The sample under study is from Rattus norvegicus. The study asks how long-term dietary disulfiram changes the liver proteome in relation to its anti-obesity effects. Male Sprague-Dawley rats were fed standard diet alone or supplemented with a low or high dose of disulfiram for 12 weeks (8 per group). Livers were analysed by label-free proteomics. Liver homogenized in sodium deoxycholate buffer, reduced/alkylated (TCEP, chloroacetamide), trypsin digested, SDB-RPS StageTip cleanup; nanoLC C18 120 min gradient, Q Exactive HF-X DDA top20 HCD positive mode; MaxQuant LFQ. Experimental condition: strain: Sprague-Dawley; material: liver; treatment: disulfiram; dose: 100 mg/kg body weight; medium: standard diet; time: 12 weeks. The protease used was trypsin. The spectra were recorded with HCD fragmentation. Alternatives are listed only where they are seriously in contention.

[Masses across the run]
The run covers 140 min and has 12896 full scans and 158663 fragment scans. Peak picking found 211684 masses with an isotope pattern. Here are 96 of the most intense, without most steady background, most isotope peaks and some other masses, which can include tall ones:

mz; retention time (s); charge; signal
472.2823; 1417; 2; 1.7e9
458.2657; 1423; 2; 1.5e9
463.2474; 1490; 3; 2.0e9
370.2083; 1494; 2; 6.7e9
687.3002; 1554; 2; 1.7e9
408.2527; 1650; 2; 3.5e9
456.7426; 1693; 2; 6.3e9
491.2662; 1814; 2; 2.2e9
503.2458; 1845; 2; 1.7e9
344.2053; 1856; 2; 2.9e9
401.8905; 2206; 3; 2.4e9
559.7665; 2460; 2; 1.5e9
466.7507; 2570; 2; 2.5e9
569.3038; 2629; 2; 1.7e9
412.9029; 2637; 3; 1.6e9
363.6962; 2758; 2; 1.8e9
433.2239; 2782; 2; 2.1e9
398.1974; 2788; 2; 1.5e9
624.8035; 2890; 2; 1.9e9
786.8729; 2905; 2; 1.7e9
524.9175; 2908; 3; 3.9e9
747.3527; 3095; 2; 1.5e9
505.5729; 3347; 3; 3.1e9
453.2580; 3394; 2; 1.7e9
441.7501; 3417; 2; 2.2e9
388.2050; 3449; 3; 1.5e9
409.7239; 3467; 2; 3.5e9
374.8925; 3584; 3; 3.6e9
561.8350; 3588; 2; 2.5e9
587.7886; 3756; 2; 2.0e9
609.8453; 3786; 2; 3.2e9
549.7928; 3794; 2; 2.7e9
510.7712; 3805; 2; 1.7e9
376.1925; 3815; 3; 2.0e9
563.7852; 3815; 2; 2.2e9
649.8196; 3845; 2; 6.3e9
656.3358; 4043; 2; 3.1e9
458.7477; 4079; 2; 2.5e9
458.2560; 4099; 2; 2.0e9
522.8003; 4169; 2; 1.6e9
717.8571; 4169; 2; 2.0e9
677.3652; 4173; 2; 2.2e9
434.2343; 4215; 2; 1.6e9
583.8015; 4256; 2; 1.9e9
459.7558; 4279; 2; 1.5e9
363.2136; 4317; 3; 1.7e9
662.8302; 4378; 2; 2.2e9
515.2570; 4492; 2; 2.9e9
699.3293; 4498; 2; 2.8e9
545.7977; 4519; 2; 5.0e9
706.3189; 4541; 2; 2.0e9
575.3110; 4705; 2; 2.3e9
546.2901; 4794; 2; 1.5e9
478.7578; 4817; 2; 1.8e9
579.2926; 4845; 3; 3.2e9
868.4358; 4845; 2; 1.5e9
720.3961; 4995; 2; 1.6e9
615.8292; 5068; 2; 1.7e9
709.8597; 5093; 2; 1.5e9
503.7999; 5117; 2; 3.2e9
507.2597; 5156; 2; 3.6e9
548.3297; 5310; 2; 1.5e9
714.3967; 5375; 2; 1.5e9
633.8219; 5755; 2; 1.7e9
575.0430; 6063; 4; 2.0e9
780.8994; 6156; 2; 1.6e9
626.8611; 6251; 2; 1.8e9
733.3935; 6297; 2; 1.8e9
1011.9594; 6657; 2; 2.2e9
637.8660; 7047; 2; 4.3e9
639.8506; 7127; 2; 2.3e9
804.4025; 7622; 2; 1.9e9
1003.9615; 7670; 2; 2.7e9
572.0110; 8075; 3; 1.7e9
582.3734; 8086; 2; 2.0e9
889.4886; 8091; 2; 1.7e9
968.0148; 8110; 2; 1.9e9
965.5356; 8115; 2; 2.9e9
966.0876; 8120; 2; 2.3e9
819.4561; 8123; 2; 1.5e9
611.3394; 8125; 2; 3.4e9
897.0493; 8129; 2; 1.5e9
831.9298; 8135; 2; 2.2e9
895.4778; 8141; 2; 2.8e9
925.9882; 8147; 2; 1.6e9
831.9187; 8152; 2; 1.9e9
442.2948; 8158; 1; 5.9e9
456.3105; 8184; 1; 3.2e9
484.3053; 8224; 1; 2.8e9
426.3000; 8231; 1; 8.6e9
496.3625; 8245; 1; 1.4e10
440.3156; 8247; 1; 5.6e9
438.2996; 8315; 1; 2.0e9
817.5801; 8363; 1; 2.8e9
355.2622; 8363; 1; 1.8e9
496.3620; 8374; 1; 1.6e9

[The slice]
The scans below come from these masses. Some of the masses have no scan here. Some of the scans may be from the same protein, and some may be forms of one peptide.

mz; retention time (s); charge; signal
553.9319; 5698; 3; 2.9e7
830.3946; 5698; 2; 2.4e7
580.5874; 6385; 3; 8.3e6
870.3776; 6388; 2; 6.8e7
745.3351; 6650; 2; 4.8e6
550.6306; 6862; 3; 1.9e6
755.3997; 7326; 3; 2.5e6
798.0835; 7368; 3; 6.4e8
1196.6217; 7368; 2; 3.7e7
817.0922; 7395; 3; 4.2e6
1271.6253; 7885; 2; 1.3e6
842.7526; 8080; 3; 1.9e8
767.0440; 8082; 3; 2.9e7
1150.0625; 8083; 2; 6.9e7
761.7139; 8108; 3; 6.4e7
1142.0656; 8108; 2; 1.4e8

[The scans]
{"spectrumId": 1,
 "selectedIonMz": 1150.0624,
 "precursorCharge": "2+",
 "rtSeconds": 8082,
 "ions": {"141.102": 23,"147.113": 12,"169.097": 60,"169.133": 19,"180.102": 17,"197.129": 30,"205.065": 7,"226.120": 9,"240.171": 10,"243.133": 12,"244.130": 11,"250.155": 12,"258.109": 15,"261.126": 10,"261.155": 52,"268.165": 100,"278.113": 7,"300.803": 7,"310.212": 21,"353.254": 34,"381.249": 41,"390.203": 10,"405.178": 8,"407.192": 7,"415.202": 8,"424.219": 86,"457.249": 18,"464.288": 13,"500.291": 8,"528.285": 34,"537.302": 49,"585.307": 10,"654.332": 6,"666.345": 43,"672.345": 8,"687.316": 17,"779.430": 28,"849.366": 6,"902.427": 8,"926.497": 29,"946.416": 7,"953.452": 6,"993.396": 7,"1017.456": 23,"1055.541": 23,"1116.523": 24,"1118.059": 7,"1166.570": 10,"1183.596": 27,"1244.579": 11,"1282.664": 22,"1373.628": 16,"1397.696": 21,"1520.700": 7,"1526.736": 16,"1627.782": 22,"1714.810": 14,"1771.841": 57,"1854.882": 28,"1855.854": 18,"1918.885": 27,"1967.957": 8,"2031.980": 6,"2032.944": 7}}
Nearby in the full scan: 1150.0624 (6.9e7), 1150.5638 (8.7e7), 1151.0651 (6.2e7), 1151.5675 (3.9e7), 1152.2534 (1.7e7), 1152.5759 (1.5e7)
Top candidate: APVIM[Oxidation]GSTEDVQEFLEIYNK (firm, 99%)
Assignments: 147.11 is y1 | 261.16 is y2 | 424.22 is y3 | 537.30 is y4 | 666.35 is y5 | 779.43 is y6 | 926.50 is y7 | 1055.54 is y8 | 1183.60 is y9 | 1282.66 is y10 | 1397.70 is y11 | 1526.74 is y12 | 1627.78 is y13 | 1714.81 is y14 | 1771.84 is y15 | 1918.89 is y16 | 169.10 is b2 | 268.17 is b3 | 381.25 is b4 | 528.29 is b5 | 585.31 is b6 | 672.35 is b7 | 902.43 is b9 | 1017.46 is b10 | 1116.52 is b11 | 1244.58 is b12 | 1373.63 is b13 | 1520.70 is b14 | 244.13 is y2-NH3 | 407.19 is y3-NH3 | 1166.57 is y9-NH3 | 1854.88 is y16-CH4SO | 1967.96 is y17-CH4SO | 250.16 is b3-H2O | 464.29 is b5-CH4SO | 654.33 is b7-H2O | 953.45 is b10-CH4SO | 141.10 is a2 | 240.17 is a3 | 353.25 is a4 | 500.29 is a5 | 1118.06 is parent-CH4SO++ | 169.13 is int. PV-CO | 197.13 is int. PV | 205.07 is int. M[Oxidation]G | 243.13 is int. LE | 258.11 is int. QE | 261.13 is int. IM[Oxidation] | 278.11 is int. YN | 310.21 is int. PVI | 390.20 is int. EFL | 405.18 is int. QEF | 457.25 is int. PVIM[Oxidation]

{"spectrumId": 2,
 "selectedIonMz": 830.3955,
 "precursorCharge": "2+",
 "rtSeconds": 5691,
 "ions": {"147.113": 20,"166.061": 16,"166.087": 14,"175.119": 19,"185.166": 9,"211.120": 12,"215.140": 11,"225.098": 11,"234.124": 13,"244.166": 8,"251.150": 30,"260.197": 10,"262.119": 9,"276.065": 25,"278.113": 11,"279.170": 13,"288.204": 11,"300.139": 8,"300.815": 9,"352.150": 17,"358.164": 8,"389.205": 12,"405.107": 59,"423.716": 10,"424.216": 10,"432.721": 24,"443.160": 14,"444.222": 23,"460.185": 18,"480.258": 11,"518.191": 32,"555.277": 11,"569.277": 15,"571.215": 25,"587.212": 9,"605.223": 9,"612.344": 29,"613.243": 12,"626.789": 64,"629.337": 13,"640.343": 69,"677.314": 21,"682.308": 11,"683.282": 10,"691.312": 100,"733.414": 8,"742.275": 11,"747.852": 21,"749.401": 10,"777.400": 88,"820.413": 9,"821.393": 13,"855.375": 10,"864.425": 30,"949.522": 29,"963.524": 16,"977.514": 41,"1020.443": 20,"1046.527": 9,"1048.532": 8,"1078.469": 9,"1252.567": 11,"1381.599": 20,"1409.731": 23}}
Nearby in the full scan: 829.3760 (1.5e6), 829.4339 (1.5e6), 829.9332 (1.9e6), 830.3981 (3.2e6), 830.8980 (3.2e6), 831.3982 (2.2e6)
Top candidate: ARESPVHSIC[Carbamidomethyl]DELF (firm, 99%)
Assignments: 166.09 is y1 | 279.17 is y2 | 1020.44 is y8 | 444.22 is b4 | 640.34 is b6 | 777.40 is b7 | 389.21 is b7++ | 864.43 is b8 | 432.72 is b8++ | 977.51 is b9 | 569.28 is b10++ | 1252.57 is b11 | 626.79 is b11++ | 1381.60 is b12 | 691.31 is b12++ | 747.85 is b13++ | 211.12 is b2-NH3 | 423.72 is b8-H2O++ | 480.26 is b9-H2O++ | 682.31 is b12-H2O++ | 612.34 is a6 | 749.40 is a7 | 949.52 is a9 | 821.39 is parent-H2O++ | 225.10 is int. HS | 276.07 is int. C[Carbamidomethyl]D | 405.11 is int. C[Carbamidomethyl]DE | 518.19 is int. IC[Carbamidomethyl]DE | 424.22 is b8-H2O++ isotope

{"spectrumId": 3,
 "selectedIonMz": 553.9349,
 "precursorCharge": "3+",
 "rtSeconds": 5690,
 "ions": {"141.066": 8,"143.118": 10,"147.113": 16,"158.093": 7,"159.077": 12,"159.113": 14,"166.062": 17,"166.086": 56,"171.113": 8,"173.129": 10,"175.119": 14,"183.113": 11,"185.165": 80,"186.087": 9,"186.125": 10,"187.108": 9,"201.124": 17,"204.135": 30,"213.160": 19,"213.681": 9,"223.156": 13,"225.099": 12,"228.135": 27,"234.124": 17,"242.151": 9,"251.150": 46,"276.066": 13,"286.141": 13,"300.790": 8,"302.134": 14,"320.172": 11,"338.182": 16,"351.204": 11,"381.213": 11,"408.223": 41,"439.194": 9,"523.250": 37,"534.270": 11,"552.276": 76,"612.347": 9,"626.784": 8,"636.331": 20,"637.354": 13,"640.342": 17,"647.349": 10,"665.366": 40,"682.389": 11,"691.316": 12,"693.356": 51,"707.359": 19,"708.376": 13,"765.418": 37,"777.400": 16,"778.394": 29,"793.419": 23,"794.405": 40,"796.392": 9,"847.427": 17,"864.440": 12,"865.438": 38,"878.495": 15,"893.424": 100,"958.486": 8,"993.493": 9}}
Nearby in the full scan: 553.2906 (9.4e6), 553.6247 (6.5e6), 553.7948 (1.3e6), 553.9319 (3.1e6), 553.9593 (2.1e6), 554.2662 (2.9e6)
The same neutral mass as scan 2, at another charge and at about the same time. Shared peaks include that scan's b6, b7, b8, b11++, b12++ and y1.
Top candidate: ARESPVHSIC[Carbamidomethyl]DELF (good, 90%)
Assignments: 166.09 is y1 | 523.25 is y4 | 640.34 is b6 | 777.40 is b7 | 864.44 is b8 | 626.78 is b11++ | 691.32 is b12++ | 612.35 is a6
Probably mixed in: IHSVDLQATGLDGFGK/3 at m/z 553.29, with 147.11 is y1 | 204.14 is y2 | 251.15 is b2 | 338.18 is b3 | 351.20 is y3 | 408.22 is y4 | 552.28 is b5 | 636.33 is y6 | 665.37 is b6 | 693.36 is y7 | 793.42 is b7 | 794.41 is y8 | 865.44 is y9

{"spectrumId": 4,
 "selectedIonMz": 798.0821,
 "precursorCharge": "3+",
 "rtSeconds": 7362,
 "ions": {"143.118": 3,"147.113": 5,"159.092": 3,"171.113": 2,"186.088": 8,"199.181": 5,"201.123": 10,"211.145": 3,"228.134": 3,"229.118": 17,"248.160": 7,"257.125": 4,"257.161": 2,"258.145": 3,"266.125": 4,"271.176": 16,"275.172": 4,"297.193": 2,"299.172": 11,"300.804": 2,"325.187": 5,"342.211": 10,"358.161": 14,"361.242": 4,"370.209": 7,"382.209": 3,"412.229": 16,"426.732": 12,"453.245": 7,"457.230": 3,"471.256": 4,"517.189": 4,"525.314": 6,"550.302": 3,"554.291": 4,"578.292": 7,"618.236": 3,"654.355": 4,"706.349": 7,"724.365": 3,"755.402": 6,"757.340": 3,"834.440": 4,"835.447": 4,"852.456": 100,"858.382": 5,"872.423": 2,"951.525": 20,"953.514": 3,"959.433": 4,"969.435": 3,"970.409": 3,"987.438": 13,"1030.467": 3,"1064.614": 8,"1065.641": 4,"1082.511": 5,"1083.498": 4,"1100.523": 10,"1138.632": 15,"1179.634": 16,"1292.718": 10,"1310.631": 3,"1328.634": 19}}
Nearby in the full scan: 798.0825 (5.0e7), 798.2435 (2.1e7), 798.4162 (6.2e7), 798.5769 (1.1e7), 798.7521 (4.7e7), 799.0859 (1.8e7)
Top candidate: AGGLATTGNEDILDIVPTEIHQK (firm, 99%)
Assignments: 147.11 is y1 | 275.17 is y2 | 412.23 is y3 | 525.31 is y4 | 654.36 is y5 | 755.40 is y6 | 852.46 is y7 | 426.73 is y7++ | 951.53 is y8 | 1064.61 is y9 | 1179.63 is y10 | 1292.72 is y11 | 186.09 is b3 | 299.17 is b4 | 370.21 is b5 | 471.26 is b6 | 987.44 is b11 | 1100.52 is b12 | 1328.63 is b14 | 257.16 is y2-H2O | 258.15 is y2-NH3 | 834.44 is y7-H2O | 453.25 is b6-H2O | 554.29 is b7-H2O | 969.44 is b11-H2O | 970.41 is b11-NH3 | 1082.51 is b12-H2O | 1083.50 is b12-NH3 | 1310.63 is b14-H2O | 271.18 is a4 | 342.21 is a5 | 143.12 is int. GL-CO | 171.11 is int. GL | 201.12 is int. DI-CO | 228.13 is int. GGL | 229.12 is int. DI | 266.13 is int. HQ | 358.16 is int. EDI | 457.23 is int. DILD | 578.29 is int. PTEIH | 706.35 is int. PTEIHQ

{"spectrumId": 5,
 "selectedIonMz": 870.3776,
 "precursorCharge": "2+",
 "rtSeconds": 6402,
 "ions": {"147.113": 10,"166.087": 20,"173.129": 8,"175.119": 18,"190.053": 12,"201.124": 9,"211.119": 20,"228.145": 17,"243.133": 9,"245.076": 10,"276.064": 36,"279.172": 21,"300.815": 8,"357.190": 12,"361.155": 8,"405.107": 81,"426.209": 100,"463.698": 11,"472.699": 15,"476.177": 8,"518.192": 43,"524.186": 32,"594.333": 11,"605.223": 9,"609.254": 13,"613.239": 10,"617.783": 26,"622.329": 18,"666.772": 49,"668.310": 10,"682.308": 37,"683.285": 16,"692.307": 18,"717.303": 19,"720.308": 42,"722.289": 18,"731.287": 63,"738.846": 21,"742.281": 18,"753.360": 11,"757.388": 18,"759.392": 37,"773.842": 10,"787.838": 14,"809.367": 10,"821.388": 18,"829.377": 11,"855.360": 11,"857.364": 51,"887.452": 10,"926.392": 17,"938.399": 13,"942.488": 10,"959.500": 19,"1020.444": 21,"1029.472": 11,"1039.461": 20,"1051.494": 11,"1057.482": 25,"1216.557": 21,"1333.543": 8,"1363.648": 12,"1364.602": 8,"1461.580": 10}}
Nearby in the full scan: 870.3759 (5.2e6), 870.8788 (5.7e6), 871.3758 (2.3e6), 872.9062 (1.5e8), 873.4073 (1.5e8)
Relative to scan 3, the neutral mass is about 79.96 Da heavier. Recurring here: scan 3's y1. Moved by the same mass, divided by the ion's charge: that scan's b6 to 720.31, b7 to 857.36, b11++ to 666.77, b12++ to 731.29.
Top candidate: ARES[Phospho]PVHSIC[Carbamidomethyl]DELF (firm, 99%)
Assignments: 166.09 is y1 | 279.17 is y2 | 1020.44 is y8 | 1216.56 is y10 | 228.15 is b2 | 357.19 is b3 | 524.19 is b4 | 720.31 is b6 | 857.36 is b7 | 472.70 is b8++ | 1057.48 is b9 | 609.25 is b10++ | 666.77 is b11++ | 1461.58 is b12 | 731.29 is b12++ | 787.84 is b13++ | 683.29 is y11-H2O++ | 211.12 is b2-NH3 | 426.21 is b4-H3PO4 | 622.33 is b6-H3PO4 | 759.39 is b7-H3PO4 | 926.39 is b8-H2O | 463.70 is b8-H2O++ | 959.50 is b9-H3PO4 | 1039.46 is b9-H2O | 617.78 is b11-H3PO4++ | 682.31 is b12-H3PO4++ | 722.29 is b12-H2O++ | 738.85 is b13-H3PO4++ | 692.31 is a6 | 821.39 is parent-H3PO4++ | 173.13 is int. SI-CO | 201.12 is int. SI | 243.13 is int. EL | 245.08 is int. DE | 276.06 is int. C[Carbamidomethyl]D | 361.16 is int. SIC[Carbamidomethyl] | 405.11 is int. C[Carbamidomethyl]DE | 476.18 is int. SIC[Carbamidomethyl]D | 518.19 is int. IC[Carbamidomethyl]DE

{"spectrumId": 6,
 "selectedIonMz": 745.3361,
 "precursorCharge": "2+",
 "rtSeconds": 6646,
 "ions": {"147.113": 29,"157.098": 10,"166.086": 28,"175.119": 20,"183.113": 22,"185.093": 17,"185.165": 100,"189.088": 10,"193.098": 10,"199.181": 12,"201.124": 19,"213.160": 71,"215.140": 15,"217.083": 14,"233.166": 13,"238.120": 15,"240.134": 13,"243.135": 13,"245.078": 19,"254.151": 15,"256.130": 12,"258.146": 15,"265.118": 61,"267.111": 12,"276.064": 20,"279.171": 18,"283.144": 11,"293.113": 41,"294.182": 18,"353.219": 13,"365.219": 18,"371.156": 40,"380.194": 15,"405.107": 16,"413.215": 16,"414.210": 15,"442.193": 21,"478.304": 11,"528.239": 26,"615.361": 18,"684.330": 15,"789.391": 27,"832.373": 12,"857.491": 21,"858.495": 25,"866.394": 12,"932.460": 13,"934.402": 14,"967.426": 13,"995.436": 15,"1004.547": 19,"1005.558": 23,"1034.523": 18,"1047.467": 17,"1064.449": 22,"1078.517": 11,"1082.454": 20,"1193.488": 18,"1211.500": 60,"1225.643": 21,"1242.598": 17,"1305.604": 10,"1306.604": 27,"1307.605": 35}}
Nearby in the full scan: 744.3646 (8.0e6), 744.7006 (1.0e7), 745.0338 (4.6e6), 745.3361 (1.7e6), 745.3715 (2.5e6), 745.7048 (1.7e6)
Top candidate: ESPVH[Carbamidomethyl]SIC[Carbamidomethyl]DELF (speculative, 35%); or another sequence or form (fair, 65%)
Assignments: 166.09 is y1 | 279.17 is y2 | 217.08 is b2 | 967.43 is b8 | 1082.45 is b9 | 1211.50 is b10 | 789.39 is b7-H2O | 1064.45 is b9-H2O | 1193.49 is b10-H2O | 189.09 is a2

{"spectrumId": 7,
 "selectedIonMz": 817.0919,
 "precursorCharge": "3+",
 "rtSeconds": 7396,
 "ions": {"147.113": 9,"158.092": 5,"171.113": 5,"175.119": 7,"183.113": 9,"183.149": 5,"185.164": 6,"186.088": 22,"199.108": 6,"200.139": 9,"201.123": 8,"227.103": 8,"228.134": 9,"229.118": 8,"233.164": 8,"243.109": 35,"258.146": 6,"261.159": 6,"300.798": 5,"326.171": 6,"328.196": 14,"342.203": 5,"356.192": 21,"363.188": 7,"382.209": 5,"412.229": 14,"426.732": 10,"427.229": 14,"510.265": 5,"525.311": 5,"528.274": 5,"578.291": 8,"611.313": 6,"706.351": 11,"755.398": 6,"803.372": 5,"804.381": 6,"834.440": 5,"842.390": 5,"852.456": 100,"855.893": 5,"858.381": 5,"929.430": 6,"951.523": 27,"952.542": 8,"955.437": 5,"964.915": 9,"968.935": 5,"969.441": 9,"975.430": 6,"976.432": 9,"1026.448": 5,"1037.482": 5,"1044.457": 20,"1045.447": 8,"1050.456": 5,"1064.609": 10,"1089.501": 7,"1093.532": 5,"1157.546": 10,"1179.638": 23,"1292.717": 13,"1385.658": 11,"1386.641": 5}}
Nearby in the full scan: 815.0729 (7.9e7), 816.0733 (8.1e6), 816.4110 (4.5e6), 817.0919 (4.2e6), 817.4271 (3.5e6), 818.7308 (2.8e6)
Compared with scan 4, the neutral mass is about 57.03 Da heavier. Recurring here: that scan's y4, y6, y7, y7++, y8, y9, y10 and y11. Shifted by that mass: that scan's b3 to 243.11, b4 to 356.19, b5 to 427.23, b6 to 528.27, b11 to 1044.46.
Top candidate: [Carbamidomethyl]-AGGLATTGNEDILDIVPTEIHQK (fair, 75%); or another sequence or form (speculative, 25%)
Assignments: 147.11 is y1 | 412.23 is y3 | 525.31 is y4 | 755.40 is y6 | 852.46 is y7 | 426.73 is y7++ | 951.52 is y8 | 1064.61 is y9 | 1179.64 is y10 | 1292.72 is y11 | 186.09 is b2 | 243.11 is b3 | 356.19 is b4 | 427.23 is b5 | 528.27 is b6 | 929.43 is b10 | 1044.46 is b11 | 1157.55 is b12 | 1385.66 is b14 | 258.15 is y2-NH3 | 834.44 is y7-H2O | 510.27 is b6-H2O | 611.31 is b7-H2O | 1026.45 is b11-H2O | 158.09 is a2 | 328.20 is a4 | 171.11 is int. GL | 199.11 is int. PT | 201.12 is int. DI-CO | 228.13 is int. GGL | 229.12 is int. DI | 342.20 is int. DIL | 578.29 is int. PTEIH | 706.35 is int. PTEIHQ

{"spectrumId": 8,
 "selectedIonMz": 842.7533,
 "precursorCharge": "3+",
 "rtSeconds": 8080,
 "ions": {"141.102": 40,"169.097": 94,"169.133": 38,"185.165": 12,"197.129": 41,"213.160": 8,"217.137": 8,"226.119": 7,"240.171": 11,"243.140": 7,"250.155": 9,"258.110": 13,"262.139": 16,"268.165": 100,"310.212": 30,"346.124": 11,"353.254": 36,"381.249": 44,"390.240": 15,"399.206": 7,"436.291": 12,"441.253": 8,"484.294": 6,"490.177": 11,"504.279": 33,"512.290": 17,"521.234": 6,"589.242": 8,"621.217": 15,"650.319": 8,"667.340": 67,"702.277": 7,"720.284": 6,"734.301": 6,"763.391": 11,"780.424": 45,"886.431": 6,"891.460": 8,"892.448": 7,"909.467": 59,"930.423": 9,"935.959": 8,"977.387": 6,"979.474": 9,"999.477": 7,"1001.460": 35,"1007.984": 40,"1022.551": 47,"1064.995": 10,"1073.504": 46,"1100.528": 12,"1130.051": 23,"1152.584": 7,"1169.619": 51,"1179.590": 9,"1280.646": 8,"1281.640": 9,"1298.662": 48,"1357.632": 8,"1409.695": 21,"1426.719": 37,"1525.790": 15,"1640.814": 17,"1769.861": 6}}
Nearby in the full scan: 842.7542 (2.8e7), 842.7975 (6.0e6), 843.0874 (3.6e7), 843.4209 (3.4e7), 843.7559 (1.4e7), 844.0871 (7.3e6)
Relative to scan 1, the neutral mass is about 227.13 Da heavier. Recurring here: that scan's b2, b3 and b4.
Top candidate: APVIMGSTEDVQEFLEIYNKDK (firm, 99%)
Assignments: 262.14 is y2 | 504.28 is y4 | 667.34 is y5 | 780.42 is y6 | 909.47 is y7 | 1022.55 is y8 | 1169.62 is y9 | 1298.66 is y10 | 1426.72 is y11 | 1525.79 is y12 | 763.39 is y12++ | 1640.81 is y13 | 1769.86 is y14 | 935.96 is y15++ | 979.47 is y16++ | 1007.98 is y17++ | 1073.50 is y18++ | 1130.05 is y19++ | 1179.59 is y20++ | 169.10 is b2 | 268.17 is b3 | 381.25 is b4 | 512.29 is b5 | 886.43 is b9 | 1001.46 is b10 | 1100.53 is b11 | 1357.63 is b13 | 650.32 is y5-NH3 | 891.46 is y7-H2O | 892.45 is y7-NH3 | 1152.58 is y9-NH3 | 1280.65 is y10-H2O | 1281.64 is y10-NH3 | 1409.70 is y11-NH3 | 999.48 is y17-NH3++ | 1065.00 is y18-NH3++ | 250.16 is b3-H2O | 141.10 is a2 | 240.17 is a3 | 353.25 is a4 | 484.29 is a5 | 169.13 is int. PV-CO | 185.17 is int. VI-CO | 197.13 is int. PV | 213.16 is int. VI | 258.11 is int. QE | 310.21 is int. PVI | 346.12 is int. TED | 441.25 is int. PVIM | 521.23 is int. YNKD

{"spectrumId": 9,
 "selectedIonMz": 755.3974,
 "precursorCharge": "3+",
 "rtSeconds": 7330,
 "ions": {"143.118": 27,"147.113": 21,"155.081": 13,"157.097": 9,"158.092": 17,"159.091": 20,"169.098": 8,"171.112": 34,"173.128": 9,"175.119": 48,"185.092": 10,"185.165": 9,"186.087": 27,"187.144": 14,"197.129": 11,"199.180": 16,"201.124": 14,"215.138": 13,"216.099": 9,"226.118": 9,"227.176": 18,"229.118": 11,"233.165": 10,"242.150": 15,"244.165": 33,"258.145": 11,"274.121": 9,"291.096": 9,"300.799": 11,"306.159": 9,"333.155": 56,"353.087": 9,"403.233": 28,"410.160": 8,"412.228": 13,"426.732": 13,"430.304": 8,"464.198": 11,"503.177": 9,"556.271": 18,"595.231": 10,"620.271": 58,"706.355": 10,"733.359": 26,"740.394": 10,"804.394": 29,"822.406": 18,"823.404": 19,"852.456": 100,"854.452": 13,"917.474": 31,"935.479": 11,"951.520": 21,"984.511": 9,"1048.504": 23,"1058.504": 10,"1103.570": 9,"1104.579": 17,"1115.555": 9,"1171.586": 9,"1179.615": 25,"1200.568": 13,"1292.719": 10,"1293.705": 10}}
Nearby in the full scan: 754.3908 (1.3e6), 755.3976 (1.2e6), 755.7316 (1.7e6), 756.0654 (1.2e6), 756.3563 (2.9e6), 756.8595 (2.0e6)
Relative to scan 4, the neutral mass is about 128.05 Da lighter. Shared peaks include scan 4's y1, y3, y7, y7++, y8 and y11. Shifted by that mass: that scan's b4 to 171.11 (b2 here), b5 to 242.15 (b3 here), b14 to 1200.57 (b12 here).
Top candidate: GLATTGNEDILDIVPTEIHQK (good, 90%)
Assignments: 147.11 is y1 | 412.23 is y3 | 852.46 is y7 | 426.73 is y7++ | 951.52 is y8 | 1292.72 is y11 | 171.11 is b2 | 242.15 is b3 | 1200.57 is b12 | 258.15 is y2-NH3 | 143.12 is a2 | 706.36 is int. PTEIHQ

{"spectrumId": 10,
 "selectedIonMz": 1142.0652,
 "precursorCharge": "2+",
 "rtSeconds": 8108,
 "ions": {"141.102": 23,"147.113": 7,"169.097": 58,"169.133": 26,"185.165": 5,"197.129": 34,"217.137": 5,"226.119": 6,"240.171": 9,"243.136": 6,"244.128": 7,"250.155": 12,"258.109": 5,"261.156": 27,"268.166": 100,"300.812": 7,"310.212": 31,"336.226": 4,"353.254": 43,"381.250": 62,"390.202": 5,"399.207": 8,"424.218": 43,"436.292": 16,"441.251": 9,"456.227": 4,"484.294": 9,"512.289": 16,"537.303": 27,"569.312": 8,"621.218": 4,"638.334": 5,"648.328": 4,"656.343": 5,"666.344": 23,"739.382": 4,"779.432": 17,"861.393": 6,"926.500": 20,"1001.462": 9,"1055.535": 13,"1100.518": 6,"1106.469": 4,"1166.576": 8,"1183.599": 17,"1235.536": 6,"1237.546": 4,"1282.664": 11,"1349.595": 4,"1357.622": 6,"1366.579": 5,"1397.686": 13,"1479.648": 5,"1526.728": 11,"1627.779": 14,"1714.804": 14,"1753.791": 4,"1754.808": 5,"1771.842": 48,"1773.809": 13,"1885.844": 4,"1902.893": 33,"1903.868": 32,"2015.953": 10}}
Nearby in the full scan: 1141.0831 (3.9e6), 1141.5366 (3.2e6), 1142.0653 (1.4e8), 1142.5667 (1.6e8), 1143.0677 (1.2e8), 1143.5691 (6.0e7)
Relative to scan 1, this peptide measures about 15.99 Da lighter. The peaks in common include scan 1's y8, y9, y10, y11, y12, y13, y14 and y15. Shifted by that mass: that scan's b5 to 512.29, b6 to 569.31, b7 to 656.34, b10 to 1001.46, b11 to 1100.52.
Top candidate: APVIMGSTEDVQEFLEIYNK (firm, 99%)
Assignments: 147.11 is y1 | 261.16 is y2 | 424.22 is y3 | 537.30 is y4 | 666.34 is y5 | 779.43 is y6 | 926.50 is y7 | 1055.54 is y8 | 1183.60 is y9 | 1282.66 is y10 | 1397.69 is y11 | 1526.73 is y12 | 1627.78 is y13 | 1714.80 is y14 | 1771.84 is y15 | 1902.89 is y16 | 2015.95 is y17 | 169.10 is b2 | 268.17 is b3 | 381.25 is b4 | 512.29 is b5 | 569.31 is b6 | 656.34 is b7 | 1001.46 is b10 | 1100.52 is b11 | 1357.62 is b13 | 244.13 is y2-NH3 | 648.33 is y5-H2O | 1166.58 is y9-NH3 | 1754.81 is y15-NH3 | 1885.84 is y16-NH3 | 250.16 is b3-H2O | 638.33 is b7-H2O | 739.38 is b8-H2O | 141.10 is a2 | 240.17 is a3 | 353.25 is a4 | 484.29 is a5 | 169.13 is int. PV-CO | 197.13 is int. PV | 243.14 is int. LE | 258.11 is int. QE | 310.21 is int. PVI | 390.20 is int. EFL | 441.25 is int. PVIM

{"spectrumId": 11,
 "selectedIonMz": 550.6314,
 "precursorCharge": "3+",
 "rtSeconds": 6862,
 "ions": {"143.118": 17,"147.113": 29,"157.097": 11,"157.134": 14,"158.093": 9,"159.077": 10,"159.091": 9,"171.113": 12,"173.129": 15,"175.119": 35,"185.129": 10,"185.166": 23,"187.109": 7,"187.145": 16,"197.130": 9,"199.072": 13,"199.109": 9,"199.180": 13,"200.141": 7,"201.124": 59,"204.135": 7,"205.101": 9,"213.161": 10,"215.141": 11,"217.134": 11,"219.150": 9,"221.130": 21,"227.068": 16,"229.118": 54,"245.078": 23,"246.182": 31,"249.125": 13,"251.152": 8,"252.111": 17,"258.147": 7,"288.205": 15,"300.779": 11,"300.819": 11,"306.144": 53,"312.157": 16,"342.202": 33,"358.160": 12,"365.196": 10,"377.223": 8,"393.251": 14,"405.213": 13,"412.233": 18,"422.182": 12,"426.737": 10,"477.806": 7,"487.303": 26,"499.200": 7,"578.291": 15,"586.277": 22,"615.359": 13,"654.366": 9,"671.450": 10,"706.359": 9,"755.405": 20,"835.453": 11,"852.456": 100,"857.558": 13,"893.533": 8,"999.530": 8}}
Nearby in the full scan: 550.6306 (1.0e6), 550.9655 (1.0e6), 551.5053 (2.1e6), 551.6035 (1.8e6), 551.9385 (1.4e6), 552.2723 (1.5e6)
Against scan 9, this peptide measures about 614.30 Da lighter. Recurring here: scan 9's y1, y3, y7 and y7++. Moved by the same mass: scan 9's b12 to 586.28 (b5 here).
Top candidate: EDILDIVPTEIHQK (firm, 99%)
Assignments: 147.11 is y1 | 412.23 is y3 | 654.37 is y5 | 755.41 is y6 | 852.46 is y7 | 426.74 is y7++ | 245.08 is b2 | 358.16 is b3 | 586.28 is b5 | 258.15 is y2-NH3 | 227.07 is b2-H2O | 342.20 is int. DIL | 706.36 is int. PTEIHQ

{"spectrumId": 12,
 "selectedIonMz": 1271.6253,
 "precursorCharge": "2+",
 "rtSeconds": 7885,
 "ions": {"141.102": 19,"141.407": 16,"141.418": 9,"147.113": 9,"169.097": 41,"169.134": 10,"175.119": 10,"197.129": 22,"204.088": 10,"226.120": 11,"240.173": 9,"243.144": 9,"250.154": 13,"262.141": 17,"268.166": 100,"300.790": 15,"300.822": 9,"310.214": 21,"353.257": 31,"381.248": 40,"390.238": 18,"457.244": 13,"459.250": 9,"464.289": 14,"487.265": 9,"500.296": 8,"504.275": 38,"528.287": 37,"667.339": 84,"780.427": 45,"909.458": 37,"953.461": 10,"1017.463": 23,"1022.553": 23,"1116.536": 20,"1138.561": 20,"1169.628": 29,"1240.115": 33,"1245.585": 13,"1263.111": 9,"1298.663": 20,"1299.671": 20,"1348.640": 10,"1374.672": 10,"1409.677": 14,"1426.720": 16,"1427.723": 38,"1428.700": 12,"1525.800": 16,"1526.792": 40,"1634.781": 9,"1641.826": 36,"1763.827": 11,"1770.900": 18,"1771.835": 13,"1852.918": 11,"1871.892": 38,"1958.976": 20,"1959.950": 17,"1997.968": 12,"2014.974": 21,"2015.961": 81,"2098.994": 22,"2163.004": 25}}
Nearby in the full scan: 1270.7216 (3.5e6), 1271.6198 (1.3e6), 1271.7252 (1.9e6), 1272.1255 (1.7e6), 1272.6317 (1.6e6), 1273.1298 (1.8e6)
Compared with scan 8, this peptide measures about 16.00 Da heavier. Recurring here: that scan's y5, y6, y7, y8, y9, y10, y11 and y12. Shifted by that mass: that scan's b5 to 528.29, b10 to 1017.46, b11 to 1116.54.
Top candidate: APVIM[Oxidation]GSTEDVQEFLEIYNKDK (firm, 99%)
Assignments: 147.11 is y1 | 262.14 is y2 | 390.24 is y3 | 504.28 is y4 | 667.34 is y5 | 780.43 is y6 | 909.46 is y7 | 1022.55 is y8 | 1169.63 is y9 | 1298.66 is y10 | 1426.72 is y11 | 1525.80 is y12 | 2014.97 is y17 | 169.10 is b2 | 268.17 is b3 | 381.25 is b4 | 528.29 is b5 | 1017.46 is b10 | 1116.54 is b11 | 1409.68 is y11-NH3 | 1852.92 is y15-H2O | 1997.97 is y17-NH3 | 250.15 is b3-H2O | 464.29 is b5-CH4SO | 953.46 is b10-CH4SO | 141.10 is a2 | 240.17 is a3 | 353.26 is a4 | 1263.11 is parent-NH3++ | 169.13 is int. PV-CO | 197.13 is int. PV | 243.14 is int. NK | 310.21 is int. PVI | 1299.67 is y10 isotope

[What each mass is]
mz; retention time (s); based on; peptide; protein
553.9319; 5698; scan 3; ARESPVHSIC[Carbamidomethyl]DELF; Fbp1
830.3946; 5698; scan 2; ARESPVHSIC[Carbamidomethyl]DELF; Fbp1
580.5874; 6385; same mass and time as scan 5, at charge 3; ARES[Phospho]PVHSIC[Carbamidomethyl]DELF; Fbp1
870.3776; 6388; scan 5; ARES[Phospho]PVHSIC[Carbamidomethyl]DELF; Fbp1
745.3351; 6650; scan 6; ESPVH[Carbamidomethyl]SIC[Carbamidomethyl]DELF (only a guess); Fbp1, if the peptide is right
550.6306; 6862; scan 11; EDILDIVPTEIHQK; Fbp1
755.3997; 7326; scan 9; GLATTGNEDILDIVPTEIHQK; Fbp1
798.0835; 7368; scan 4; AGGLATTGNEDILDIVPTEIHQK; Fbp1
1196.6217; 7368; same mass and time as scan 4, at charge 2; AGGLATTGNEDILDIVPTEIHQK; Fbp1
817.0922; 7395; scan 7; [Carbamidomethyl]-AGGLATTGNEDILDIVPTEIHQK (uncertain); Fbp1, if the peptide is right
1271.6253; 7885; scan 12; APVIM[Oxidation]GSTEDVQEFLEIYNKDK; Fbp1
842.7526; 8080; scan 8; APVIMGSTEDVQEFLEIYNKDK; Fbp1
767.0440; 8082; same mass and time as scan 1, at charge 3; APVIM[Oxidation]GSTEDVQEFLEIYNK; Fbp1
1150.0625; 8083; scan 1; APVIM[Oxidation]GSTEDVQEFLEIYNK; Fbp1
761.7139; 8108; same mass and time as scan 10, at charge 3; APVIMGSTEDVQEFLEIYNK; Fbp1
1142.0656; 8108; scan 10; APVIMGSTEDVQEFLEIYNK; Fbp1

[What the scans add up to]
- Scans 1, 2, 3, 4, 5, 8, 9, 10, 11 and 12: 6 peptides of Fructose-1,6-bisphosphatase 1 (Fbp1, P19112). These scans cover residues 292-336 and 350-363 of its 363 residues. Scans 6 and 7 may belong here too.